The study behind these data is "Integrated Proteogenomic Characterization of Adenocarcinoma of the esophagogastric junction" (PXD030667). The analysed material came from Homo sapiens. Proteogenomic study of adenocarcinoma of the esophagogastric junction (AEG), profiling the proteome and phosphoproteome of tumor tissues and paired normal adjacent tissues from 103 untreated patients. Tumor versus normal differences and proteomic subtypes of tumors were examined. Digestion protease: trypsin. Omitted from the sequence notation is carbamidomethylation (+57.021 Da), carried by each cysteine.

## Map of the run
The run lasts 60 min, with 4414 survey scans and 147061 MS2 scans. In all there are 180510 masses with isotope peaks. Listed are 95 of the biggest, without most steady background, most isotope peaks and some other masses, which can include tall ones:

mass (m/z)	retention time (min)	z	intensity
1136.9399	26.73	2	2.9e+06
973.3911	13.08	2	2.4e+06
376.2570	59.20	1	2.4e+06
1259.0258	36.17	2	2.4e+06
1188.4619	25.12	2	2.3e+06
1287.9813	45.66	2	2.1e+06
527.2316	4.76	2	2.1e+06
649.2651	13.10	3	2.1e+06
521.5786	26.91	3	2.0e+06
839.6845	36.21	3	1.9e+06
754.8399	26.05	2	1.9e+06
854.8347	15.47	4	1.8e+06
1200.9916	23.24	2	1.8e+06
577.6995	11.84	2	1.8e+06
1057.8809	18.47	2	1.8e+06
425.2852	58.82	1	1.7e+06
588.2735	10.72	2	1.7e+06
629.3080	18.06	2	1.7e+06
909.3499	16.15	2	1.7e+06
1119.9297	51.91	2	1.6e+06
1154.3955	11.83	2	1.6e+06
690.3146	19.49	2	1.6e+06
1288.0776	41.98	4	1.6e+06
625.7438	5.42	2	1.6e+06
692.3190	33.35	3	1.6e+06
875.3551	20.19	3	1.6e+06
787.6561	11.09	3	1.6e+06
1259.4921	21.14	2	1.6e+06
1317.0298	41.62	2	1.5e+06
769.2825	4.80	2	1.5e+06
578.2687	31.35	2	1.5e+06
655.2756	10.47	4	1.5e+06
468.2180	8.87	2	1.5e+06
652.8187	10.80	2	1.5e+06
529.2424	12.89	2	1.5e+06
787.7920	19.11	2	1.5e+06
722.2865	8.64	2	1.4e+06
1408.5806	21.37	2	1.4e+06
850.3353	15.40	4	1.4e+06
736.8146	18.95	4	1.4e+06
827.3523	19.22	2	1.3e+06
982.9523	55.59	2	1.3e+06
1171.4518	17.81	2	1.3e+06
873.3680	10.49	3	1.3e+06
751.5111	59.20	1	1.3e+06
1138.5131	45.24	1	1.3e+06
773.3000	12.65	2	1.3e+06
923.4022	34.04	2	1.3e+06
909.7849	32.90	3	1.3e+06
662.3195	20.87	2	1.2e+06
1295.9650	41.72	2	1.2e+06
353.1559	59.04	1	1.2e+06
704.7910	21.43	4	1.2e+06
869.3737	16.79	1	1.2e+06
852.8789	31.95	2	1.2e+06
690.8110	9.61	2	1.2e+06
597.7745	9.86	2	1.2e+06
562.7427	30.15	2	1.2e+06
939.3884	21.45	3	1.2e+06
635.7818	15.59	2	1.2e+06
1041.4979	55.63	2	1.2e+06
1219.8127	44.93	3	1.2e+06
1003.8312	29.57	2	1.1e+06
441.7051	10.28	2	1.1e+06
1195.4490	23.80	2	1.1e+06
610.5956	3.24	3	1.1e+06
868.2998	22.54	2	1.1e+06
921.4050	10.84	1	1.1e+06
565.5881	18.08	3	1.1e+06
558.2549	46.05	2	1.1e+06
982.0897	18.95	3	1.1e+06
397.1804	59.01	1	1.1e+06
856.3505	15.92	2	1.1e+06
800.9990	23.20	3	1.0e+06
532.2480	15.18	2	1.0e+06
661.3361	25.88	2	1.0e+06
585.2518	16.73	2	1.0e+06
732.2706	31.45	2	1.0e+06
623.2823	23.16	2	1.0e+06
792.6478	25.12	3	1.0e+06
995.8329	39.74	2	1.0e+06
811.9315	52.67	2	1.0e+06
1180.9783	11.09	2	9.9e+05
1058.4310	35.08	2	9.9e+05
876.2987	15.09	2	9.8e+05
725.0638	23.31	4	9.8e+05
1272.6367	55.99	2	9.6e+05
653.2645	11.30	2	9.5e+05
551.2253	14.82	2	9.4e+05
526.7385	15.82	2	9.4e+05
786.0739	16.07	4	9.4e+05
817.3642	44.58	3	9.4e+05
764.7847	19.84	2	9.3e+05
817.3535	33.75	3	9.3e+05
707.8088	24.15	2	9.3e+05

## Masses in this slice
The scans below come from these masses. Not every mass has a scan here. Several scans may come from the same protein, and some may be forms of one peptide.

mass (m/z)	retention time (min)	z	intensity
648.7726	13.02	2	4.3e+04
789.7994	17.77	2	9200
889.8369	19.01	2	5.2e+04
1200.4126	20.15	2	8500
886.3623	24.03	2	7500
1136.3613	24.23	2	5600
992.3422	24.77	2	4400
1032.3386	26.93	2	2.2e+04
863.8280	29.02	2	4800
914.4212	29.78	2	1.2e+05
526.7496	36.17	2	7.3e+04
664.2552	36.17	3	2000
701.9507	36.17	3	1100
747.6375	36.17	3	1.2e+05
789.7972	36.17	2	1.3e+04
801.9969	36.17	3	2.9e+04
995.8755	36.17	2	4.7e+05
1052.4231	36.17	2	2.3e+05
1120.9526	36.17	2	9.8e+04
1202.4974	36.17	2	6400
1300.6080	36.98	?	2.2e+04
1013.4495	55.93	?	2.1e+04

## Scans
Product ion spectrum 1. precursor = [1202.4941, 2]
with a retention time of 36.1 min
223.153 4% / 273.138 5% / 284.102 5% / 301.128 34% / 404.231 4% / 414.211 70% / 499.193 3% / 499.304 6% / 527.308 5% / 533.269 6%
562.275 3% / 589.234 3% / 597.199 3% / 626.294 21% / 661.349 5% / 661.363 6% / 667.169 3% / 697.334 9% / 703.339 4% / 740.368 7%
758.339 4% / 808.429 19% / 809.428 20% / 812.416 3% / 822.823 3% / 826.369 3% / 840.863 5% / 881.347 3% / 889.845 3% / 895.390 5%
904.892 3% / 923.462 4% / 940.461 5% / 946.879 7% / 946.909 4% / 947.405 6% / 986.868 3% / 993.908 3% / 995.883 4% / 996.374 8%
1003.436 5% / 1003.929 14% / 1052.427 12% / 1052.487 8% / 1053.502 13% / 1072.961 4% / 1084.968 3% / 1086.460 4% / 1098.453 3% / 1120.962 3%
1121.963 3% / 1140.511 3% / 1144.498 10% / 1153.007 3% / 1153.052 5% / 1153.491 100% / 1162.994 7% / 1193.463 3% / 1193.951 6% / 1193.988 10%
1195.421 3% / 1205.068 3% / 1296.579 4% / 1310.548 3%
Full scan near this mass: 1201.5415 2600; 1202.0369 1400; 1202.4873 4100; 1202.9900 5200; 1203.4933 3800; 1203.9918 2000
Candidates, best first:
#1 YHLPDAES(ph)DEDEDFKEQTR - 0.99
Protein: Septin-2 (SEPTIN2, Q15019)
Interpreted peaks: 404.231: y3 | 533.269: y4 | 661.363: y5 | 808.429: y6 | 923.462: y7 | 1052.487: y8 | 1296.579: y10 | 889.845: y14^2+ | 995.883: y16^2+ | 1052.427: y17^2+ | 1120.962: y18^2+ | 301.128: b2 | 414.211: b3 | 626.294: b5 | 697.334: b6 | 826.369: b7 | 840.863: y14-98^2+ | 946.879: y16-98^2+ | 986.868: y16-18^2+ | 1003.436: y17-98^2+ | 895.390: b8-98 | 273.138: a2 | 1153.491: precursor-98^2+ | 1193.463: precursor-18^2+ | 1193.988: precursor-17^2+

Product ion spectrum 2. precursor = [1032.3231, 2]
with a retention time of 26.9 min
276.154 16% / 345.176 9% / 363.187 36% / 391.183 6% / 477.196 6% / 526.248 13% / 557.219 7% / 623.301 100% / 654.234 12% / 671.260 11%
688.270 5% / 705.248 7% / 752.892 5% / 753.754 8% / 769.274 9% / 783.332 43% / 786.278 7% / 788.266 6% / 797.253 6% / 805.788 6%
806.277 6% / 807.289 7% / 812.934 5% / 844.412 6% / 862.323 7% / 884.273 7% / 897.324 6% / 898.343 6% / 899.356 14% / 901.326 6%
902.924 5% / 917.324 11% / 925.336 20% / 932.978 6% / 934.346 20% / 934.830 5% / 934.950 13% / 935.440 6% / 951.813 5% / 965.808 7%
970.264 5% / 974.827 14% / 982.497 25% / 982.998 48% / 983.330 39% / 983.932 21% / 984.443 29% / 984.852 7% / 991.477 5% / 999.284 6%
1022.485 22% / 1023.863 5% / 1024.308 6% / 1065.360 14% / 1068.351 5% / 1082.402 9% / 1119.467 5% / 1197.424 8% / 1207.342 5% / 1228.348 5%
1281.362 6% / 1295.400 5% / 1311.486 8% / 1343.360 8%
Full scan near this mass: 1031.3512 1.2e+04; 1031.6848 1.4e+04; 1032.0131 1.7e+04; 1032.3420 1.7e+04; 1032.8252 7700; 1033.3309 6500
Candidates, best first:
#1 GSLDS(ph)DNDDS(ph)DCPYSEK - 0.90
#2 GS(ph)LDSDNDDS(ph)DCPYSEK - 0.10
The site of the modification is ambiguous.
Protein: Electrogenic sodium bicarbonate cotransporter 1 (SLC4A4, Q9Y6R1)
Interpreted peaks (top candidate): 276.154: y2 | 363.187: y3 | 526.248: y4 | 623.301: y5 | 783.332: y6 | 1065.360: y8 | 1295.400: y10 | 884.273: b8 | 999.284: b9 | 345.176: y3-18 | 1082.402: y9-98 | 1197.424: y10-98 | 1311.486: y11-98 | 797.253: y13-98^2+ | 557.219: b6-98 | 671.260: b7-98 | 786.278: b8-98 | 901.326: b9-98 | 1343.360: b12-98 | 983.330: precursor-98^2+ | 477.196: int PYSE

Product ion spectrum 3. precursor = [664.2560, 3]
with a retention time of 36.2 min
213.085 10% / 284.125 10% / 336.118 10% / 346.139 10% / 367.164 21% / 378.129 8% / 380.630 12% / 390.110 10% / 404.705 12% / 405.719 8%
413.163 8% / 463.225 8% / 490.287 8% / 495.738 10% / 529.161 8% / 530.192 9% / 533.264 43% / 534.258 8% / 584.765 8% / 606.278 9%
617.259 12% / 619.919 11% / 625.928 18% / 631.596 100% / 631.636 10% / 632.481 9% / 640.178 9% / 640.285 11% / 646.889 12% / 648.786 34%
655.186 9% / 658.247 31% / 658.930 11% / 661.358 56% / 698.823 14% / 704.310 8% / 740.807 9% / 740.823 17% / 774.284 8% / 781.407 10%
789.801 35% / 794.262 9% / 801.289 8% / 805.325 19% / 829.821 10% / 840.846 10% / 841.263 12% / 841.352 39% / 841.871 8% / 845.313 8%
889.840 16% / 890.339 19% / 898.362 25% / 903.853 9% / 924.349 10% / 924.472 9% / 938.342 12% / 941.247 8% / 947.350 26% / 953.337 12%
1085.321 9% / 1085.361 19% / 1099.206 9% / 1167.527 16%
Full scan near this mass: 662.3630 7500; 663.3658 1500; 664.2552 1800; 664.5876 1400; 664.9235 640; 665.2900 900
Compared with scan 1, this peptide measures about 413.23 Da lighter. The two peak together, so the shorter may have broken off the longer in the ion source. The peaks in common include that scan's y4, y5 and y14^2+.
Candidates, best first:
#1 PDAES(ph)DEDEDFKEQTR - 0.99
Protein: Septin-2 (SEPTIN2, Q15019)
Interpreted peaks: 533.264: y4 | 661.358: y5 | 1167.527: y9 | 648.786: y10^2+ | 789.801: y12^2+ | 889.840: y14^2+ | 947.350: y15^2+ | 213.085: b2 | 284.125: b3 | 413.163: b4 | 794.262: b13^2+ | 640.285: y10-17^2+ | 740.807: y12-98^2+ | 805.325: y13-98^2+ | 845.313: y13-18^2+ | 840.846: y14-98^2+ | 898.362: y15-98^2+ | 938.342: y15-18^2+ | 1085.361: b10-98 | 631.596: precursor-98^3+ | 658.247: precursor-18^3+ | 890.339: y14^2+ iso1

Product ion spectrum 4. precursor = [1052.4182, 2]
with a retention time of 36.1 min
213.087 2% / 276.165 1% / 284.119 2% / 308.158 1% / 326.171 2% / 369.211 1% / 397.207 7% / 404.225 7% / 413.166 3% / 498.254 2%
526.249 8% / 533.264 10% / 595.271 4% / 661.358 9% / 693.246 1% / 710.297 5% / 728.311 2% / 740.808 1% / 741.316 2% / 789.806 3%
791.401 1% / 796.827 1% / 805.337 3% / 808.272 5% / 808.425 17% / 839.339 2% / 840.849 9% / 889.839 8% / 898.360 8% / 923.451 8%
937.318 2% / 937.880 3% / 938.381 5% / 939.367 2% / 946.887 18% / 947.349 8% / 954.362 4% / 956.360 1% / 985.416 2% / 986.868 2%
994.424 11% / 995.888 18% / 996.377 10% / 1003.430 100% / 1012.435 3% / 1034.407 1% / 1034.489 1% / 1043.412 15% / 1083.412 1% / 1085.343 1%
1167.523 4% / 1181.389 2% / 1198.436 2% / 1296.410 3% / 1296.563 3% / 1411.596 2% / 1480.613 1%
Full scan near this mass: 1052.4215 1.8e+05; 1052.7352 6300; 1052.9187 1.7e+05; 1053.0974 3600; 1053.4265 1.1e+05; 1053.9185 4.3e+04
Against scan 3, this peptide measures about 113.08 Da heavier. The two peak together, so the shorter may have broken off the longer in the ion source. Recurring here: that scan's y4, y5, y9, y12^2+, y14^2+ and y15^2+. Moved by the same mass: that scan's b2 to 326.171 (b3 here), b3 to 397.207 (b4 here), b4 to 526.249 (b5 here).
Candidates, best first:
#1 LPDAES(ph)DEDEDFKEQTR - 0.99
Protein: Septin-2 (SEPTIN2, Q15019)
Interpreted peaks: 276.165: y2 | 404.225: y3 | 533.264: y4 | 661.358: y5 | 808.425: y6 | 923.451: y7 | 1167.523: y9 | 1296.563: y10 | 1411.596: y11 | 789.806: y12^2+ | 889.839: y14^2+ | 947.349: y15^2+ | 995.888: y16^2+ | 326.171: b3 | 397.207: b4 | 526.249: b5 | 693.246: b6 | 808.272: b7 | 937.318: b8 | 1181.389: b10 | 1296.410: b11 | 791.401: y6-17 | 1034.489: y8-18 | 1480.613: y12-98 | 740.808: y12-98^2+ | 805.337: y13-98^2+ | 840.849: y14-98^2+ | 898.360: y15-98^2+ | 946.887: y16-98^2+ | 986.868: y16-18^2+ | 308.158: b3-18 | 595.271: b6-98 | 710.297: b7-98 | 839.339: b8-98 | 954.362: b9-98 | 1083.412: b10-98 | 1198.436: b11-98 | 956.360: b16-18^2+ | 369.211: a4 | 498.254: a5 | 1003.430: precursor-98^2+ | 1043.412: precursor-18^2+ | 213.087: int PD | 413.166: int PDAE

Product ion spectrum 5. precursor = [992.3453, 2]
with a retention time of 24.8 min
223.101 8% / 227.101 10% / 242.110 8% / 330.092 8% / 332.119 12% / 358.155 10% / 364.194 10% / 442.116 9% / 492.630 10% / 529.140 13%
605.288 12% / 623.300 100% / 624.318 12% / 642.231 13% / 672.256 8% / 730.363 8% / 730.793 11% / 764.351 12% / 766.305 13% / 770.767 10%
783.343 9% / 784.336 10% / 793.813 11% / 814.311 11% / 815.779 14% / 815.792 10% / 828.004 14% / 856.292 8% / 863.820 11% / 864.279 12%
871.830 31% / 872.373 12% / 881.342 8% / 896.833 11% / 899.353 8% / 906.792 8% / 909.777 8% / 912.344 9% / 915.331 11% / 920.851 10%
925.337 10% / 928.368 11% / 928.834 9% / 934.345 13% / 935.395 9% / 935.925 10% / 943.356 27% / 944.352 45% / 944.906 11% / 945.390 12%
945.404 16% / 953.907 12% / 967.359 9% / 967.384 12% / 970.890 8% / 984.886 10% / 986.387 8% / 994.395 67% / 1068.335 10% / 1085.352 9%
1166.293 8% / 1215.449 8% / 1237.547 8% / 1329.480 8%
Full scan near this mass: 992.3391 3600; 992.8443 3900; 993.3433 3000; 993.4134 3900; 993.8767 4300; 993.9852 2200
Relative to scan 2, this peptide measures about 79.96 Da lighter. Recurring here: scan 2's y5 and y6. Moved by the same mass: that scan's y10 to 1215.449.
Candidates, best first:
#1 GSLDS(ph)DNDDSDCPYSEK - 0.70
#2 GS(ph)LDSDNDDSDCPYSEK - 0.15
#3 GSLDSDNDDS(ph)DCPYSEK - 0.10
The site of the modification is ambiguous.
Protein: Electrogenic sodium bicarbonate cotransporter 1 (SLC4A4, Q9Y6R1)
Interpreted peaks (top candidate): 623.300: y5 | 783.343: y6 | 1215.449: y10 | 1329.480: y11 | 605.288: y5-18 | 766.305: y6-17 | 881.342: y7-17 | 967.384: y8-18 | 1068.335: b10-18 | 943.356: precursor-98^2+

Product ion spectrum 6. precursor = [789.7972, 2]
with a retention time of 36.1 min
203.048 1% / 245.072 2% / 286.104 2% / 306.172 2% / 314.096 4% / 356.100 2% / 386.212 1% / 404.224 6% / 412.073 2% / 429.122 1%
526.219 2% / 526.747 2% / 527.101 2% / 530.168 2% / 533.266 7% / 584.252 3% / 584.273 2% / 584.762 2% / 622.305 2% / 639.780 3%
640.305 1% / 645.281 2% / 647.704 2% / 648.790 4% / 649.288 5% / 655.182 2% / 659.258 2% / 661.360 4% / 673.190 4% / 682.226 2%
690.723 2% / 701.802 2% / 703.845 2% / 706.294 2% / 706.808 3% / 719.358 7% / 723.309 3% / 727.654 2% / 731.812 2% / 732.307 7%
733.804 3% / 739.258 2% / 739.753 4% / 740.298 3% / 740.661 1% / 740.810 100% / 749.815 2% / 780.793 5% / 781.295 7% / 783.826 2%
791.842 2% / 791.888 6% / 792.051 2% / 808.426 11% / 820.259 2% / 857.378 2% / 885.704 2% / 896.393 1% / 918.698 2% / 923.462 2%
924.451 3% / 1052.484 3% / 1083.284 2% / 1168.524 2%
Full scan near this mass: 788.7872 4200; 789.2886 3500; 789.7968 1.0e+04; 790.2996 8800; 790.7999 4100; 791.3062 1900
Relative to scan 3, this peptide measures about 412.17 Da lighter. The two peak together, so the shorter may have broken off the longer in the ion source. Shared peaks include scan 3's y4, y5 and y10^2+.
Candidates, best first:
#1 S(ph)DEDEDFKEQTR - 0.99
Protein: Septin-2 (SEPTIN2, Q15019)
Interpreted peaks: 404.224: y3 | 533.266: y4 | 661.360: y5 | 808.426: y6 | 923.462: y7 | 1052.484: y8 | 526.747: y8^2+ | 584.273: y9^2+ | 648.790: y10^2+ | 706.294: y11^2+ | 412.073: b3 | 527.101: b4 | 386.212: y3-18 | 639.780: y10-18^2+ | 314.096: b3-98 | 429.122: b4-98 | 673.190: b6-98 | 820.259: b7-98 | 740.810: precursor-98^2+ | 780.793: precursor-18^2+ | 781.295: precursor-17^2+ | 649.288: y10^2+ iso1

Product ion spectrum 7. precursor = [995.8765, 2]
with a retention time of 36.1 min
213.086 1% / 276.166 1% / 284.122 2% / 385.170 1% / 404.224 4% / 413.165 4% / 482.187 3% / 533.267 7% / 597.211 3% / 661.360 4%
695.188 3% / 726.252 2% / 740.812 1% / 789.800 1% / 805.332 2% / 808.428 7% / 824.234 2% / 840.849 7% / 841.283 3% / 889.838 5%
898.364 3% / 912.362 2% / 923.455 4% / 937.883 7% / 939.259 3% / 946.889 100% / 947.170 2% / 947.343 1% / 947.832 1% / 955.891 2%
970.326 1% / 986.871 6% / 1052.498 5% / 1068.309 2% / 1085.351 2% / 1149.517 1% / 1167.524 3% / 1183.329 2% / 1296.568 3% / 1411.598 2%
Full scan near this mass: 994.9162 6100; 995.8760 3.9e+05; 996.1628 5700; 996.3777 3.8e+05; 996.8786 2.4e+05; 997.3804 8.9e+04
Same neutral mass as scan 3, at another charge and at about the same time. The peaks in common include that scan's b3, b4, y4, y5, y9, y12^2+, y14^2+ and y15^2+.
Candidates, best first:
#1 PDAES(ph)DEDEDFKEQTR - 0.99
Protein: Septin-2 (SEPTIN2, Q15019)
Interpreted peaks: 276.166: y2 | 404.224: y3 | 533.267: y4 | 661.360: y5 | 808.428: y6 | 923.455: y7 | 1052.498: y8 | 1167.524: y9 | 1296.568: y10 | 1411.598: y11 | 789.800: y12^2+ | 889.838: y14^2+ | 947.343: y15^2+ | 213.086: b2 | 284.122: b3 | 413.165: b4 | 695.188: b6 | 824.234: b7 | 939.259: b8 | 1068.309: b9 | 1183.329: b10 | 1149.517: y9-18 | 740.812: y12-98^2+ | 805.332: y13-98^2+ | 840.849: y14-98^2+ | 898.364: y15-98^2+ | 482.187: b5-98 | 597.211: b6-98 | 726.252: b7-98 | 841.283: b8-98 | 970.326: b9-98 | 1085.351: b10-98 | 385.170: a4 | 946.889: precursor-98^2+ | 986.871: precursor-18^2+

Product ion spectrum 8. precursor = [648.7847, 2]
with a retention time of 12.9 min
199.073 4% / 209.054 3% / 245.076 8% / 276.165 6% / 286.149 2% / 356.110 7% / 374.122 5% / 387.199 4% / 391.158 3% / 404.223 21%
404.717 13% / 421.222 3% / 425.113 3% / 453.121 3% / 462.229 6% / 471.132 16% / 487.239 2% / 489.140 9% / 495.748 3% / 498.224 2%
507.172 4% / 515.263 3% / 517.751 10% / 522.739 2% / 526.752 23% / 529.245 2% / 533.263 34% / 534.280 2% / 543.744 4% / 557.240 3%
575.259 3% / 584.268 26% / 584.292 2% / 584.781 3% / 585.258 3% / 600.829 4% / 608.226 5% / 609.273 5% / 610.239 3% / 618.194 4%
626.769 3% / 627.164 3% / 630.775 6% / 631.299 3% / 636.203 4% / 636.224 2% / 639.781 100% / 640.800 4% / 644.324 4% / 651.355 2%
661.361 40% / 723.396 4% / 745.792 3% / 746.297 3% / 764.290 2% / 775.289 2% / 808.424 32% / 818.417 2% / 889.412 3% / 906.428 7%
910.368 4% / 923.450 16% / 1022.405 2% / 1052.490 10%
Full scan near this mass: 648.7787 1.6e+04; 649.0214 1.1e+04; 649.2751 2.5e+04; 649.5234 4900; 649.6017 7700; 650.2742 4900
Compared with scan 6, this peptide measures about 282.02 Da lighter. Recurring here: that scan's y3, y4, y5, y6, y7, y8, y8^2+ and y9^2+. Shifted by that mass: that scan's b4 to 245.076 (b2 here).
Candidates, best first:
#1 EDEDFKEQTR - 0.99
Protein: Septin-2 (SEPTIN2, Q15019)
Interpreted peaks: 276.165: y2 | 404.223: y3 | 533.263: y4 | 661.361: y5 | 808.424: y6 | 404.717: y6^2+ | 923.450: y7 | 462.229: y7^2+ | 1052.490: y8 | 526.752: y8^2+ | 584.268: y9^2+ | 245.076: b2 | 374.122: b3 | 489.140: b4 | 636.203: b5 | 387.199: y3-17 | 515.263: y4-18 | 644.324: y5-17 | 906.428: y7-17 | 517.751: y8-18^2+ | 575.259: y9-18^2+ | 356.110: b3-18 | 471.132: b4-18 | 618.194: b5-18 | 746.297: b6-18 | 639.781: precursor-18^2+ | 507.172: int DEDF

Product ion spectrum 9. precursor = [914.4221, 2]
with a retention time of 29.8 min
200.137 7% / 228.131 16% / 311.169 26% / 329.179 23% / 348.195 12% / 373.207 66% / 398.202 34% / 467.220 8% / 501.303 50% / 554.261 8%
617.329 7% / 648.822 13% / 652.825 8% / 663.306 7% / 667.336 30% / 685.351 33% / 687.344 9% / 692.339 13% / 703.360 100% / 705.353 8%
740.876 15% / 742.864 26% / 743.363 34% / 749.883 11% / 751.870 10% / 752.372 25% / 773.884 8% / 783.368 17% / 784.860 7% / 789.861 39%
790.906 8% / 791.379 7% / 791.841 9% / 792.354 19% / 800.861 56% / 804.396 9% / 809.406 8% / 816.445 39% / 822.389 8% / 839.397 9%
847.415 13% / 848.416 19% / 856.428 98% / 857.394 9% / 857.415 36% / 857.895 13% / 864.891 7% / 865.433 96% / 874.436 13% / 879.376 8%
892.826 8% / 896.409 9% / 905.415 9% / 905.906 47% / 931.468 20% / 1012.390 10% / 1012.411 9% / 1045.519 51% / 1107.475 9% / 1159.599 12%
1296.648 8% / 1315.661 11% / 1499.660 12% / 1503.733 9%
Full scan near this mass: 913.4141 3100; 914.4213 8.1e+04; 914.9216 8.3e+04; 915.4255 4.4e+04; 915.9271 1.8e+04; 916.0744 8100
Candidates, best first:
#1 NLTSSS(ph)LNDISDKPEK - 0.60
#2 NLTS(ph)SSLNDISDKPEK - 0.25
#3 NLTSS(ph)SLNDISDKPEK - 0.15
The site of the modification is ambiguous.
Protein: Electrogenic sodium bicarbonate cotransporter 1 (SLC4A4, Q9Y6R1)
Interpreted peaks (top candidate): 373.207: y3 | 501.303: y4 | 703.360: y6 | 816.445: y7 | 931.468: y8 | 1045.519: y9 | 663.306: y11^2+ | 1499.660: y13 | 800.861: y14^2+ | 857.394: y15^2+ | 228.131: b2 | 329.179: b3 | 1012.390: b9 | 751.870: y14-98^2+ | 791.841: y14-18^2+ | 792.354: y14-17^2+ | 311.169: b3-18 | 398.202: b4-18 | 685.351: b7-98 | 879.376: b8-18 | 1107.475: b10-18 | 200.137: a2 | 865.433: precursor-98^2+ | 905.415: precursor-18^2+ | 905.906: precursor-17^2+ | 857.895: y15^2+ iso1

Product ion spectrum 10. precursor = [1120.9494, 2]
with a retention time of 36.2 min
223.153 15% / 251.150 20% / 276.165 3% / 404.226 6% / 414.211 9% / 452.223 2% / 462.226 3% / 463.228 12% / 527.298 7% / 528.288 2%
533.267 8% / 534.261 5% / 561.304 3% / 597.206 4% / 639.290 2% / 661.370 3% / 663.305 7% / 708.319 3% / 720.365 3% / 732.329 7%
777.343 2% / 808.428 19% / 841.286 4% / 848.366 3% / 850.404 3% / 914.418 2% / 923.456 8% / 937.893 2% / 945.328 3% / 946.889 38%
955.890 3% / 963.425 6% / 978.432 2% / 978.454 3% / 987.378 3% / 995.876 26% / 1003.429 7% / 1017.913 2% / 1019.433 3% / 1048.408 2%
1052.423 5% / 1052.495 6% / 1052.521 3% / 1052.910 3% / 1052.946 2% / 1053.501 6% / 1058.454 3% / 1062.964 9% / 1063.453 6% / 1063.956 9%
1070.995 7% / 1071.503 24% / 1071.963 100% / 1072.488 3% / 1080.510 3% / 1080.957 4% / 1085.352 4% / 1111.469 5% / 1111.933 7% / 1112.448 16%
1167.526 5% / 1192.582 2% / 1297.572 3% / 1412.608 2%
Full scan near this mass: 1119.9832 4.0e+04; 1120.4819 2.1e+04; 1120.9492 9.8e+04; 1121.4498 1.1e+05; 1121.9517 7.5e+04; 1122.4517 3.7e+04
Relative to scan 4, this peptide measures about 137.06 Da heavier. The two peak together, so the shorter may have broken off the longer in the ion source. The peaks in common include that scan's y2, y3, y4, y5, y6, y7, y9 and y16^2+. Shifted by that mass: scan 4's b3 to 463.228 (b4 here), b4 to 534.261 (b5 here), b5 to 663.305 (b6 here), b7 to 945.328 (b8 here).
Candidates, best first:
#1 HLPDAES(ph)DEDEDFKEQTR - 0.99
Protein: Septin-2 (SEPTIN2, Q15019)
Interpreted peaks: 276.165: y2 | 404.226: y3 | 533.267: y4 | 661.370: y5 | 808.428: y6 | 923.456: y7 | 1052.495: y8 | 1167.526: y9 | 995.876: y16^2+ | 1052.423: y17^2+ | 251.150: b2 | 463.228: b4 | 534.261: b5 | 663.305: b6 | 945.328: b8 | 946.889: y16-98^2+ | 987.378: y16-17^2+ | 1003.429: y17-98^2+ | 732.329: b7-98 | 223.153: a2 | 1071.963: precursor-98^2+ | 1111.933: precursor-18^2+ | 1112.448: precursor-17^2+

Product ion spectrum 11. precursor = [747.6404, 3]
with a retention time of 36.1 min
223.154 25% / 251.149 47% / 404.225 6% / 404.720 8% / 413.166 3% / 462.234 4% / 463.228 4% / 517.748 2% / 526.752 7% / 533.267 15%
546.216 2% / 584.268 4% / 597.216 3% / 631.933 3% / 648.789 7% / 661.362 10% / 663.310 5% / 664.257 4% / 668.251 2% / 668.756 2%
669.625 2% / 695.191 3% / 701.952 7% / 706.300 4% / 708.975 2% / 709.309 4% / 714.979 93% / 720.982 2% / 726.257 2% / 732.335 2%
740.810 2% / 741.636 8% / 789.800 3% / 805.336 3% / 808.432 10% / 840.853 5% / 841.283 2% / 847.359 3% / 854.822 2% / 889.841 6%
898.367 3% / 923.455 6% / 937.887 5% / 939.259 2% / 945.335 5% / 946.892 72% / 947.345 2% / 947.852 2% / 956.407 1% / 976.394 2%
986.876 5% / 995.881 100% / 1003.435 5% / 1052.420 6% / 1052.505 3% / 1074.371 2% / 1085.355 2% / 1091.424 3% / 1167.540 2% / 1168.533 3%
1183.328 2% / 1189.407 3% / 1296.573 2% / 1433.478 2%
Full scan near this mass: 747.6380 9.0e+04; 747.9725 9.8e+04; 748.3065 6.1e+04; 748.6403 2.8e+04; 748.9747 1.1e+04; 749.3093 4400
Same neutral mass as scan 10, at another charge and at about the same time. Recurring here: scan 10's y4, y5, y6, y7, y8, y9, y16^2+ and y17^2+.
Candidates, best first:
#1 HLPDAES(ph)DEDEDFKEQTR - 0.99
Protein: Septin-2 (SEPTIN2, Q15019)
Interpreted peaks: 404.225: y3 | 533.267: y4 | 661.362: y5 | 808.432: y6 | 404.720: y6^2+ | 923.455: y7 | 462.234: y7^2+ | 1052.505: y8 | 526.752: y8^2+ | 1167.540: y9 | 584.268: y9^2+ | 1296.573: y10 | 648.789: y10^2+ | 706.300: y11^2+ | 789.800: y12^2+ | 889.841: y14^2+ | 947.345: y15^2+ | 995.881: y16^2+ | 664.257: y16^3+ | 1052.420: y17^2+ | 701.952: y17^3+ | 251.149: b2 | 463.228: b4 | 663.310: b6 | 945.335: b8 | 1074.371: b9 | 1189.407: b10 | 1433.478: b12 | 854.822: b14^2+ | 517.748: y8-18^2+ | 740.810: y12-98^2+ | 805.336: y13-98^2+ | 840.853: y14-98^2+ | 898.367: y15-98^2+ | 946.892: y16-98^2+ | 986.876: y16-18^2+ | 1003.435: y17-98^2+ | 732.335: b7-98 | 847.359: b8-98 | 976.394: b9-98 | 1091.424: b10-98 | 546.216: b10-98^2+ | 668.251: b12-98^2+ | 223.154: a2 | 714.979: precursor-98^3+ | 741.636: precursor-18^3+ | 413.166: int PDAE | 695.191: int PDAES(ph)D | 668.756: b12-98^2+ iso1 | 947.852: y15^2+ iso1

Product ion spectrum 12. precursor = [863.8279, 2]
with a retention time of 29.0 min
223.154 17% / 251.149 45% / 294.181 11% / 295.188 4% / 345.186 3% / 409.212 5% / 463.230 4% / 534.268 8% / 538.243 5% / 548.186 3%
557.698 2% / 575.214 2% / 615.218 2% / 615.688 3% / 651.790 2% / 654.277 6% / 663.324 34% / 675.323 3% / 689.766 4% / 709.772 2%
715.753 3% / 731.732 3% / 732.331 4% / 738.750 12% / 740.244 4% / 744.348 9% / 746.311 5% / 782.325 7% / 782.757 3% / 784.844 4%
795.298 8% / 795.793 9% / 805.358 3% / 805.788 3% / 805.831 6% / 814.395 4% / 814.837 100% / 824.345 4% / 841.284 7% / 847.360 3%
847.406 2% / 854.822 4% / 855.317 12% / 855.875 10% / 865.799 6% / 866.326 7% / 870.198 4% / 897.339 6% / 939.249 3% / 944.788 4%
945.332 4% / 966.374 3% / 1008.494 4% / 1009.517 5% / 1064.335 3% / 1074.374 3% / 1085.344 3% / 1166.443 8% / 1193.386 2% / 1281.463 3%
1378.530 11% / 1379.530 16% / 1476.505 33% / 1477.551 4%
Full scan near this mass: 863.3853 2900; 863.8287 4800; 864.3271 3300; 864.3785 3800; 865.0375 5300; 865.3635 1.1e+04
Relative to scan 10, this peptide measures about 514.24 Da lighter. Recurring here: scan 10's b2, b4, b5 and b8. Shifted by that mass, divided by the ion's charge: scan 10's y6 to 294.181 (y2 here), y7 to 409.212 (y3 here), y8 to 538.243 (y4 here), y16^2+ to 738.750 (y12^2+ here), y17^2+ to 795.298 (y13^2+ here).
Candidates, best first:
#1 HLPDAES(ph)DEDEDFK - 0.99
Protein: Septin-2 (SEPTIN2, Q15019)
Interpreted peaks: 294.181: y2 | 409.212: y3 | 538.243: y4 | 782.325: y6 | 897.339: y7 | 1064.335: y8 | 1193.386: y9 | 1476.505: y12 | 738.750: y12^2+ | 795.298: y13^2+ | 251.149: b2 | 463.230: b4 | 534.268: b5 | 945.332: b8 | 1074.374: b9 | 966.374: y8-98 | 1166.443: y10-98 | 1281.463: y11-98 | 1378.530: y12-98 | 689.766: y12-98^2+ | 746.311: y13-98^2+ | 732.331: b7-98 | 847.360: b8-98 | 223.154: a2 | 814.837: precursor-98^2+ | 854.822: precursor-18^2+ | 855.317: precursor-17^2+ | 795.793: y13^2+ iso1 | 1379.530: y12-98 iso1

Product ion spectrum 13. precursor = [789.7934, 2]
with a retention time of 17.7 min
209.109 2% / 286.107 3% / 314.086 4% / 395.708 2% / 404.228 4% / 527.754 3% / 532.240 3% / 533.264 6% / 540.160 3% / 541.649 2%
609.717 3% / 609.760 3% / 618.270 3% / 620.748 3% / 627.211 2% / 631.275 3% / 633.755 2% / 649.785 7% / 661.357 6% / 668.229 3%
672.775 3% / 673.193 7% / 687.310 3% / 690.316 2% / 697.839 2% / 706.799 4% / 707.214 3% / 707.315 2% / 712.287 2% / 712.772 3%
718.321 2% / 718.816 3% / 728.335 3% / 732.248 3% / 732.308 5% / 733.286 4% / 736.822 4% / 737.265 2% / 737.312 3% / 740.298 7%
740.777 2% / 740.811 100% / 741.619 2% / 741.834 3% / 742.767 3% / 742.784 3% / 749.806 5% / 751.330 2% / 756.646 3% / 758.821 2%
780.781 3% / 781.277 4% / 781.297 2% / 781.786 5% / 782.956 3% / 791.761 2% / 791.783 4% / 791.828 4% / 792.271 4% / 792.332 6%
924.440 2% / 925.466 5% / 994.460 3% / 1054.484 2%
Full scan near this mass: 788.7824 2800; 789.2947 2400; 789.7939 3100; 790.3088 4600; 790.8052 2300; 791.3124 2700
Candidates, best first:
#1 S(ph)DEDEDFKEQTR - 0.30
Protein: Septin-2 (SEPTIN2, Q15019), if the peptide is right
Interpreted peaks: 404.228: y3 | 533.264: y4 | 661.357: y5 | 395.708: y6-18^2+ | 673.193: b6-98 | 740.811: precursor-98^2+ | 780.781: precursor-18^2+ | 781.297: precursor-17^2+ | 781.277: precursor-18^2+ iso1 | 781.786: precursor-18^2+ iso2

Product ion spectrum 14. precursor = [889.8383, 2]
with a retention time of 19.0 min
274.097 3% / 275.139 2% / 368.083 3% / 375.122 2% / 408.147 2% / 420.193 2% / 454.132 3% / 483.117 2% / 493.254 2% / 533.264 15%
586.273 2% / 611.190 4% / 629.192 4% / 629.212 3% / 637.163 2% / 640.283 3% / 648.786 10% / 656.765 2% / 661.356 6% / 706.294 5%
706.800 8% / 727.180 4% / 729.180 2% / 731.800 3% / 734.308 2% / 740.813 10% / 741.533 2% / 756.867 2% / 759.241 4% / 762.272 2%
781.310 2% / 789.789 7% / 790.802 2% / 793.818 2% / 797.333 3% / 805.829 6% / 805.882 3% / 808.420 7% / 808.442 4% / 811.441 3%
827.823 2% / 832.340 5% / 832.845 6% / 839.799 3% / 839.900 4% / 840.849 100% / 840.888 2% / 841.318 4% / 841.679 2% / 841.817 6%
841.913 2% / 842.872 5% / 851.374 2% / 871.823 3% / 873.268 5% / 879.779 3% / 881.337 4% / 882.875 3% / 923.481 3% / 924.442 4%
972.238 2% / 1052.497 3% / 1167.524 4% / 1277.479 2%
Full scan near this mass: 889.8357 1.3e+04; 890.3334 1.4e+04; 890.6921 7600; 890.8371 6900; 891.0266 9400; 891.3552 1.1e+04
Relative to scan 6, the neutral mass is about 200.08 Da heavier. Recurring here: that scan's y4, y5, y6, y8, y10^2+ and y11^2+. Moved by the same mass: that scan's b4 to 727.180 (b6 here).
Candidates, best first:
#1 AES(ph)DEDEDFKEQTR - 0.99
Protein: Septin-2 (SEPTIN2, Q15019)
Interpreted peaks: 533.264: y4 | 661.356: y5 | 808.442: y6 | 1052.497: y8 | 1167.524: y9 | 648.786: y10^2+ | 706.294: y11^2+ | 789.789: y12^2+ | 368.083: b3 | 483.117: b4 | 727.180: b6 | 640.283: y10-17^2+ | 740.813: y12-98^2+ | 629.212: b6-98 | 873.268: b8-98 | 1277.479: b11-98 | 840.849: precursor-98^2+ | 881.337: precursor-17^2+ | 706.800: y11^2+ iso1

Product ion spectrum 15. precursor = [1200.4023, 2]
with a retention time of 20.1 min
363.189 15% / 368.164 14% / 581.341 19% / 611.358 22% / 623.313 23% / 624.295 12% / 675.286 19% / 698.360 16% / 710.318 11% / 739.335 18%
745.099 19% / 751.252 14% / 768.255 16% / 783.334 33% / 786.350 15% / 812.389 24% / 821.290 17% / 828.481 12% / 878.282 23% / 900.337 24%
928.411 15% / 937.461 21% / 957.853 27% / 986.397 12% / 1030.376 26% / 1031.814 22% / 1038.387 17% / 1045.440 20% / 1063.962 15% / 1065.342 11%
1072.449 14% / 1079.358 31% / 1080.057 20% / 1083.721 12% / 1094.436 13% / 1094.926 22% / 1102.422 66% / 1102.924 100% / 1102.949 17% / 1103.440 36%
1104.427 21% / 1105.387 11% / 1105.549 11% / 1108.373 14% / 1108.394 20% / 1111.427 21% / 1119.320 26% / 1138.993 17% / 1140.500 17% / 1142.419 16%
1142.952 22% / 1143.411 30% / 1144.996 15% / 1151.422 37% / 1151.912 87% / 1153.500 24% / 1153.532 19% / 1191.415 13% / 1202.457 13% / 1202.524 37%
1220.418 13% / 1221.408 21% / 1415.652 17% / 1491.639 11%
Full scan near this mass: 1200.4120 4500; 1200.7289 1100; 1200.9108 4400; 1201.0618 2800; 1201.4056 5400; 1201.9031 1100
Compared with scan 2, this peptide measures about 336.16 Da heavier. Shared peaks include scan 2's y3, y5, y6 and y8. Moved by the same mass: that scan's b8 to 1220.418 (b10 here).
Candidates, best first:
#1 KKGS(ph)LDS(ph)DNDDS(ph)DCPYSEK - 0.65
Protein: Electrogenic sodium bicarbonate cotransporter 1 (SLC4A4, Q9Y6R1), if the peptide is right
Interpreted peaks: 363.189: y3 | 623.313: y5 | 783.334: y6 | 1065.342: y8 | 1105.387: b9 | 1220.418: b10 | 611.358: b6-98 | 1151.422: precursor-98^2+ | 1191.415: precursor-18^2+

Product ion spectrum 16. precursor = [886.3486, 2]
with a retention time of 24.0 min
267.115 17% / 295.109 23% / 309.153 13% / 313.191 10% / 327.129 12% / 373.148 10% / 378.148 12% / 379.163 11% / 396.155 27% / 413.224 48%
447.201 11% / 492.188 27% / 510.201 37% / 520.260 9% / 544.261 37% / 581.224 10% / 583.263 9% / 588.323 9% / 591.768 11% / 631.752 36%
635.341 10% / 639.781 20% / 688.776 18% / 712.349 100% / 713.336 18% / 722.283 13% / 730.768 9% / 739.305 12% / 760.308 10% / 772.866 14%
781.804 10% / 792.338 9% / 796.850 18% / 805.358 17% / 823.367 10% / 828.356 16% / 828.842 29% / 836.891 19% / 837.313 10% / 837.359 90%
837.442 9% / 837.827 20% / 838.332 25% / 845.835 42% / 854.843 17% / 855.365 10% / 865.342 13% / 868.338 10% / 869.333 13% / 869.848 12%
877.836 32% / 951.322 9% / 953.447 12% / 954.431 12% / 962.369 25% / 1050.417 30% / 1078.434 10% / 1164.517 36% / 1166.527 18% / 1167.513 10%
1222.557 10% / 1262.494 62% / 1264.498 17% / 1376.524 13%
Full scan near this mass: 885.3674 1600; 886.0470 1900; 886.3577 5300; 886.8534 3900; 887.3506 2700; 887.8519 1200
Candidates, best first:
#1 M(ox)FTNPDNGS(ph)PAMTHR - 0.99
Protein: Electrogenic sodium bicarbonate cotransporter 1 (SLC4A4, Q9Y6R1)
Interpreted peaks: 413.224: y3 | 544.261: y4 | 712.349: y6 | 1050.417: y9 | 1262.494: y11 | 631.752: y11^2+ | 1376.524: y12 | 688.776: y12^2+ | 739.305: y13^2+ | 295.109: b2 | 396.155: b3 | 510.201: b4 | 722.283: b6 | 1164.517: y11-98 | 639.781: y12-98^2+ | 378.148: b3-18 | 492.188: b4-18 | 962.369: b9-98 | 267.115: a2 | 837.359: precursor-98^2+ | 877.836: precursor-17^2+ | 327.129: int NPD

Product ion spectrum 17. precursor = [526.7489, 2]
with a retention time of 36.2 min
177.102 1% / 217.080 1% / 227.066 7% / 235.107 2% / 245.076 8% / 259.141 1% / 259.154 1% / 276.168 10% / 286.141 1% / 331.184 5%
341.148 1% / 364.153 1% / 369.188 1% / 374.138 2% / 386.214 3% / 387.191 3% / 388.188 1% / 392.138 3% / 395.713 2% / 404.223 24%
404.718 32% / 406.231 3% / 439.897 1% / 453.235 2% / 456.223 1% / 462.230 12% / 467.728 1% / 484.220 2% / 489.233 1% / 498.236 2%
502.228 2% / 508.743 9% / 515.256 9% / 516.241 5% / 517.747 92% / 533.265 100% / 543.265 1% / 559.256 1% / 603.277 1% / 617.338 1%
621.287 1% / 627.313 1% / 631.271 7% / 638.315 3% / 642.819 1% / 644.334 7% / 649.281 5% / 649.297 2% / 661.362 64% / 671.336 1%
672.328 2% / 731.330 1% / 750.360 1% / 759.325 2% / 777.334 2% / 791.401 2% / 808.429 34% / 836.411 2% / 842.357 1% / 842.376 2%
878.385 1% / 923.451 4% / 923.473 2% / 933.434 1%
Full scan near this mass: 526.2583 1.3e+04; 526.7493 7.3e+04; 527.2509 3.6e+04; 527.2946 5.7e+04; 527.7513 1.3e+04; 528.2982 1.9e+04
Against scan 8, this peptide measures about 244.07 Da lighter. Shared peaks include that scan's y2, y3, y4, y5, y6, y6^2+, y7 and y7^2+. Moved by the same mass: scan 8's b5 to 392.138 (b3 here).
Candidates, best first:
#1 EDFKEQTR - 0.99
Protein: Septin-2 (SEPTIN2, Q15019)
Interpreted peaks: 276.168: y2 | 404.223: y3 | 533.265: y4 | 661.362: y5 | 331.184: y5^2+ | 808.429: y6 | 404.718: y6^2+ | 923.451: y7 | 462.230: y7^2+ | 245.076: b2 | 392.138: b3 | 649.281: b5 | 777.334: b6 | 878.385: b7 | 259.141: y2-17 | 386.214: y3-18 | 387.191: y3-17 | 515.256: y4-18 | 516.241: y4-17 | 644.334: y5-17 | 791.401: y6-17 | 395.713: y6-18^2+ | 227.066: b2-18 | 374.138: b3-18 | 502.228: b4-18 | 631.271: b5-18 | 759.325: b6-18 | 217.080: a2 | 364.153: a3 | 621.287: a5 | 517.747: precursor-18^2+

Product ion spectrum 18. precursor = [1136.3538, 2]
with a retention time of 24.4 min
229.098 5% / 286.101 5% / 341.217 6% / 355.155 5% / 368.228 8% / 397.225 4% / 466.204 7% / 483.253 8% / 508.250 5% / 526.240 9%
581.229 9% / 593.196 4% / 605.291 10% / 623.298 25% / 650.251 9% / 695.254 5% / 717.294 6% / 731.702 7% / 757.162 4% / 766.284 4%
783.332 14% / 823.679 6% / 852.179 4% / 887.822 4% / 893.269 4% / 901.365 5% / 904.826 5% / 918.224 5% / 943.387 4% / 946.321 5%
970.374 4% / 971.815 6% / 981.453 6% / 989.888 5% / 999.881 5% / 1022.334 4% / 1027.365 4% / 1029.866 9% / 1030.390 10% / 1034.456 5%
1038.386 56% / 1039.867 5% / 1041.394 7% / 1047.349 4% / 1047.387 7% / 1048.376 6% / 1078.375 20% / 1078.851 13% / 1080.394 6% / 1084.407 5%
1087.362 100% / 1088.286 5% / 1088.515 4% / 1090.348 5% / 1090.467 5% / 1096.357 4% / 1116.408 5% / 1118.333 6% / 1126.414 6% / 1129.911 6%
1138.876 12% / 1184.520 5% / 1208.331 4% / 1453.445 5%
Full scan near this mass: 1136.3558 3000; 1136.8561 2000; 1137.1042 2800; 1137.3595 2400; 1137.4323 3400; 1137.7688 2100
Candidates, best first:
#1 KGS(ph)LDS(ph)DNDDS(ph)DCPYSEK - 0.75
Protein: Electrogenic sodium bicarbonate cotransporter 1 (SLC4A4, Q9Y6R1), if the peptide is right
Interpreted peaks: 623.298: y5 | 783.332: y6 | 466.204: b4 | 581.229: b5 | 605.291: y5-18 | 1047.349: y8-18 | 368.228: b4-98 | 483.253: b5-98 | 650.251: b6-98 | 1087.362: precursor-98^2+

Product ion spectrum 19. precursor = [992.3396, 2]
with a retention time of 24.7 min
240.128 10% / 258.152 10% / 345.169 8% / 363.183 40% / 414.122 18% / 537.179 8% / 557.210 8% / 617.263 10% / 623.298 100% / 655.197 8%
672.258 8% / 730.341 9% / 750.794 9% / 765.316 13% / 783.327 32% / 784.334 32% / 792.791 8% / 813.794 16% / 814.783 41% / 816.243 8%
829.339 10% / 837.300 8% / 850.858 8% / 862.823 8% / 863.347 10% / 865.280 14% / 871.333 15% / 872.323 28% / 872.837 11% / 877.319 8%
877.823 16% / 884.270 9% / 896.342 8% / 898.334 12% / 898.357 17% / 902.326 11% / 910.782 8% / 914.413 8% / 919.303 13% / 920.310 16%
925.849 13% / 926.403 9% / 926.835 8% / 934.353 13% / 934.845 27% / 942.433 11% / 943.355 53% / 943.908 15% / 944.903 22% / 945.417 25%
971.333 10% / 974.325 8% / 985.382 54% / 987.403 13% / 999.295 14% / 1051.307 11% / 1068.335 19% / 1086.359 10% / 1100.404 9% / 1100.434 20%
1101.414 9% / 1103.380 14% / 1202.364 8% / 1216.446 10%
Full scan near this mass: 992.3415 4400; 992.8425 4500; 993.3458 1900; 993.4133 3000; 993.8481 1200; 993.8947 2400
Compared with scan 2, this peptide measures about 79.97 Da lighter. Recurring here: scan 2's b8, b9, y3, y5 and y6. Shifted by that mass: scan 2's y8 to 985.382.
Candidates, best first:
#1 GSLDS(ph)DNDDSDCPYSEK - 0.98
Protein: Electrogenic sodium bicarbonate cotransporter 1 (SLC4A4, Q9Y6R1)
Interpreted peaks: 363.183: y3 | 623.298: y5 | 783.327: y6 | 898.357: y7 | 985.382: y8 | 1100.434: y9 | 920.310: y15^2+ | 655.197: b6 | 884.270: b8 | 999.295: b9 | 345.169: y3-18 | 765.316: y6-18 | 814.783: y14-98^2+ | 871.333: y15-98^2+ | 240.128: b3-18 | 557.210: b6-98 | 1068.335: b10-18 | 1103.380: b11-98 | 943.355: precursor-98^2+ | 784.334: y6 iso1

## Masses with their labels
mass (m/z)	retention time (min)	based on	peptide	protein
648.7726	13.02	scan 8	EDEDFKEQTR	SEPTIN2
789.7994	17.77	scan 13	S(ph)DEDEDFKEQTR (only a guess)	SEPTIN2, if the peptide is right
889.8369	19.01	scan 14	AES(ph)DEDEDFKEQTR	SEPTIN2
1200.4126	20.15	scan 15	KKGS(ph)LDS(ph)DNDDS(ph)DCPYSEK (uncertain)	SLC4A4, if the peptide is right
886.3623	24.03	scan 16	M(ox)FTNPDNGS(ph)PAMTHR	SLC4A4
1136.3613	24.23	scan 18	KGS(ph)LDS(ph)DNDDS(ph)DCPYSEK (uncertain)	SLC4A4, if the peptide is right
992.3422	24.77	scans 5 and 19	GSLDS(ph)DNDDSDCPYSEK	SLC4A4
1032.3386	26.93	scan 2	GSLDS(ph)DNDDS(ph)DCPYSEK (site uncertain)	SLC4A4
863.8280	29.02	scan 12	HLPDAES(ph)DEDEDFK	SEPTIN2
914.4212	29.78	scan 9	NLTSSS(ph)LNDISDKPEK (site uncertain)	SLC4A4
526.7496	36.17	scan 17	EDFKEQTR	SEPTIN2
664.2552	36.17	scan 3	PDAES(ph)DEDEDFKEQTR	SEPTIN2
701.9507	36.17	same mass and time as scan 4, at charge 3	LPDAES(ph)DEDEDFKEQTR	SEPTIN2
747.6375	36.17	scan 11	HLPDAES(ph)DEDEDFKEQTR	SEPTIN2
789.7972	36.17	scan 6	S(ph)DEDEDFKEQTR	SEPTIN2
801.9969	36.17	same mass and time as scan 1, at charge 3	YHLPDAES(ph)DEDEDFKEQTR	SEPTIN2
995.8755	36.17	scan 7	PDAES(ph)DEDEDFKEQTR	SEPTIN2
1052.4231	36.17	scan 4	LPDAES(ph)DEDEDFKEQTR	SEPTIN2
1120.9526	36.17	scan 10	HLPDAES(ph)DEDEDFKEQTR	SEPTIN2
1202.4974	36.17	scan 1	YHLPDAES(ph)DEDEDFKEQTR	SEPTIN2
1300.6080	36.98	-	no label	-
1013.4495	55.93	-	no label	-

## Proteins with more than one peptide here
- Scans 1, 3, 4, 6, 7, 8, 10, 11, 12, 14 and 17: 9 peptides of Septin-2 (SEPTIN2, Q15019). These scans cover residues 211-229 of its 361 residues. Scan 13 may belong here too.
- Scans 2, 5, 9, 16 and 19: 3 peptides of Electrogenic sodium bicarbonate cotransporter 1 (SLC4A4, Q9Y6R1). These scans cover residues 237-267 and 1025-1041 of its 1079 residues. Scans 15 and 18 may belong here too.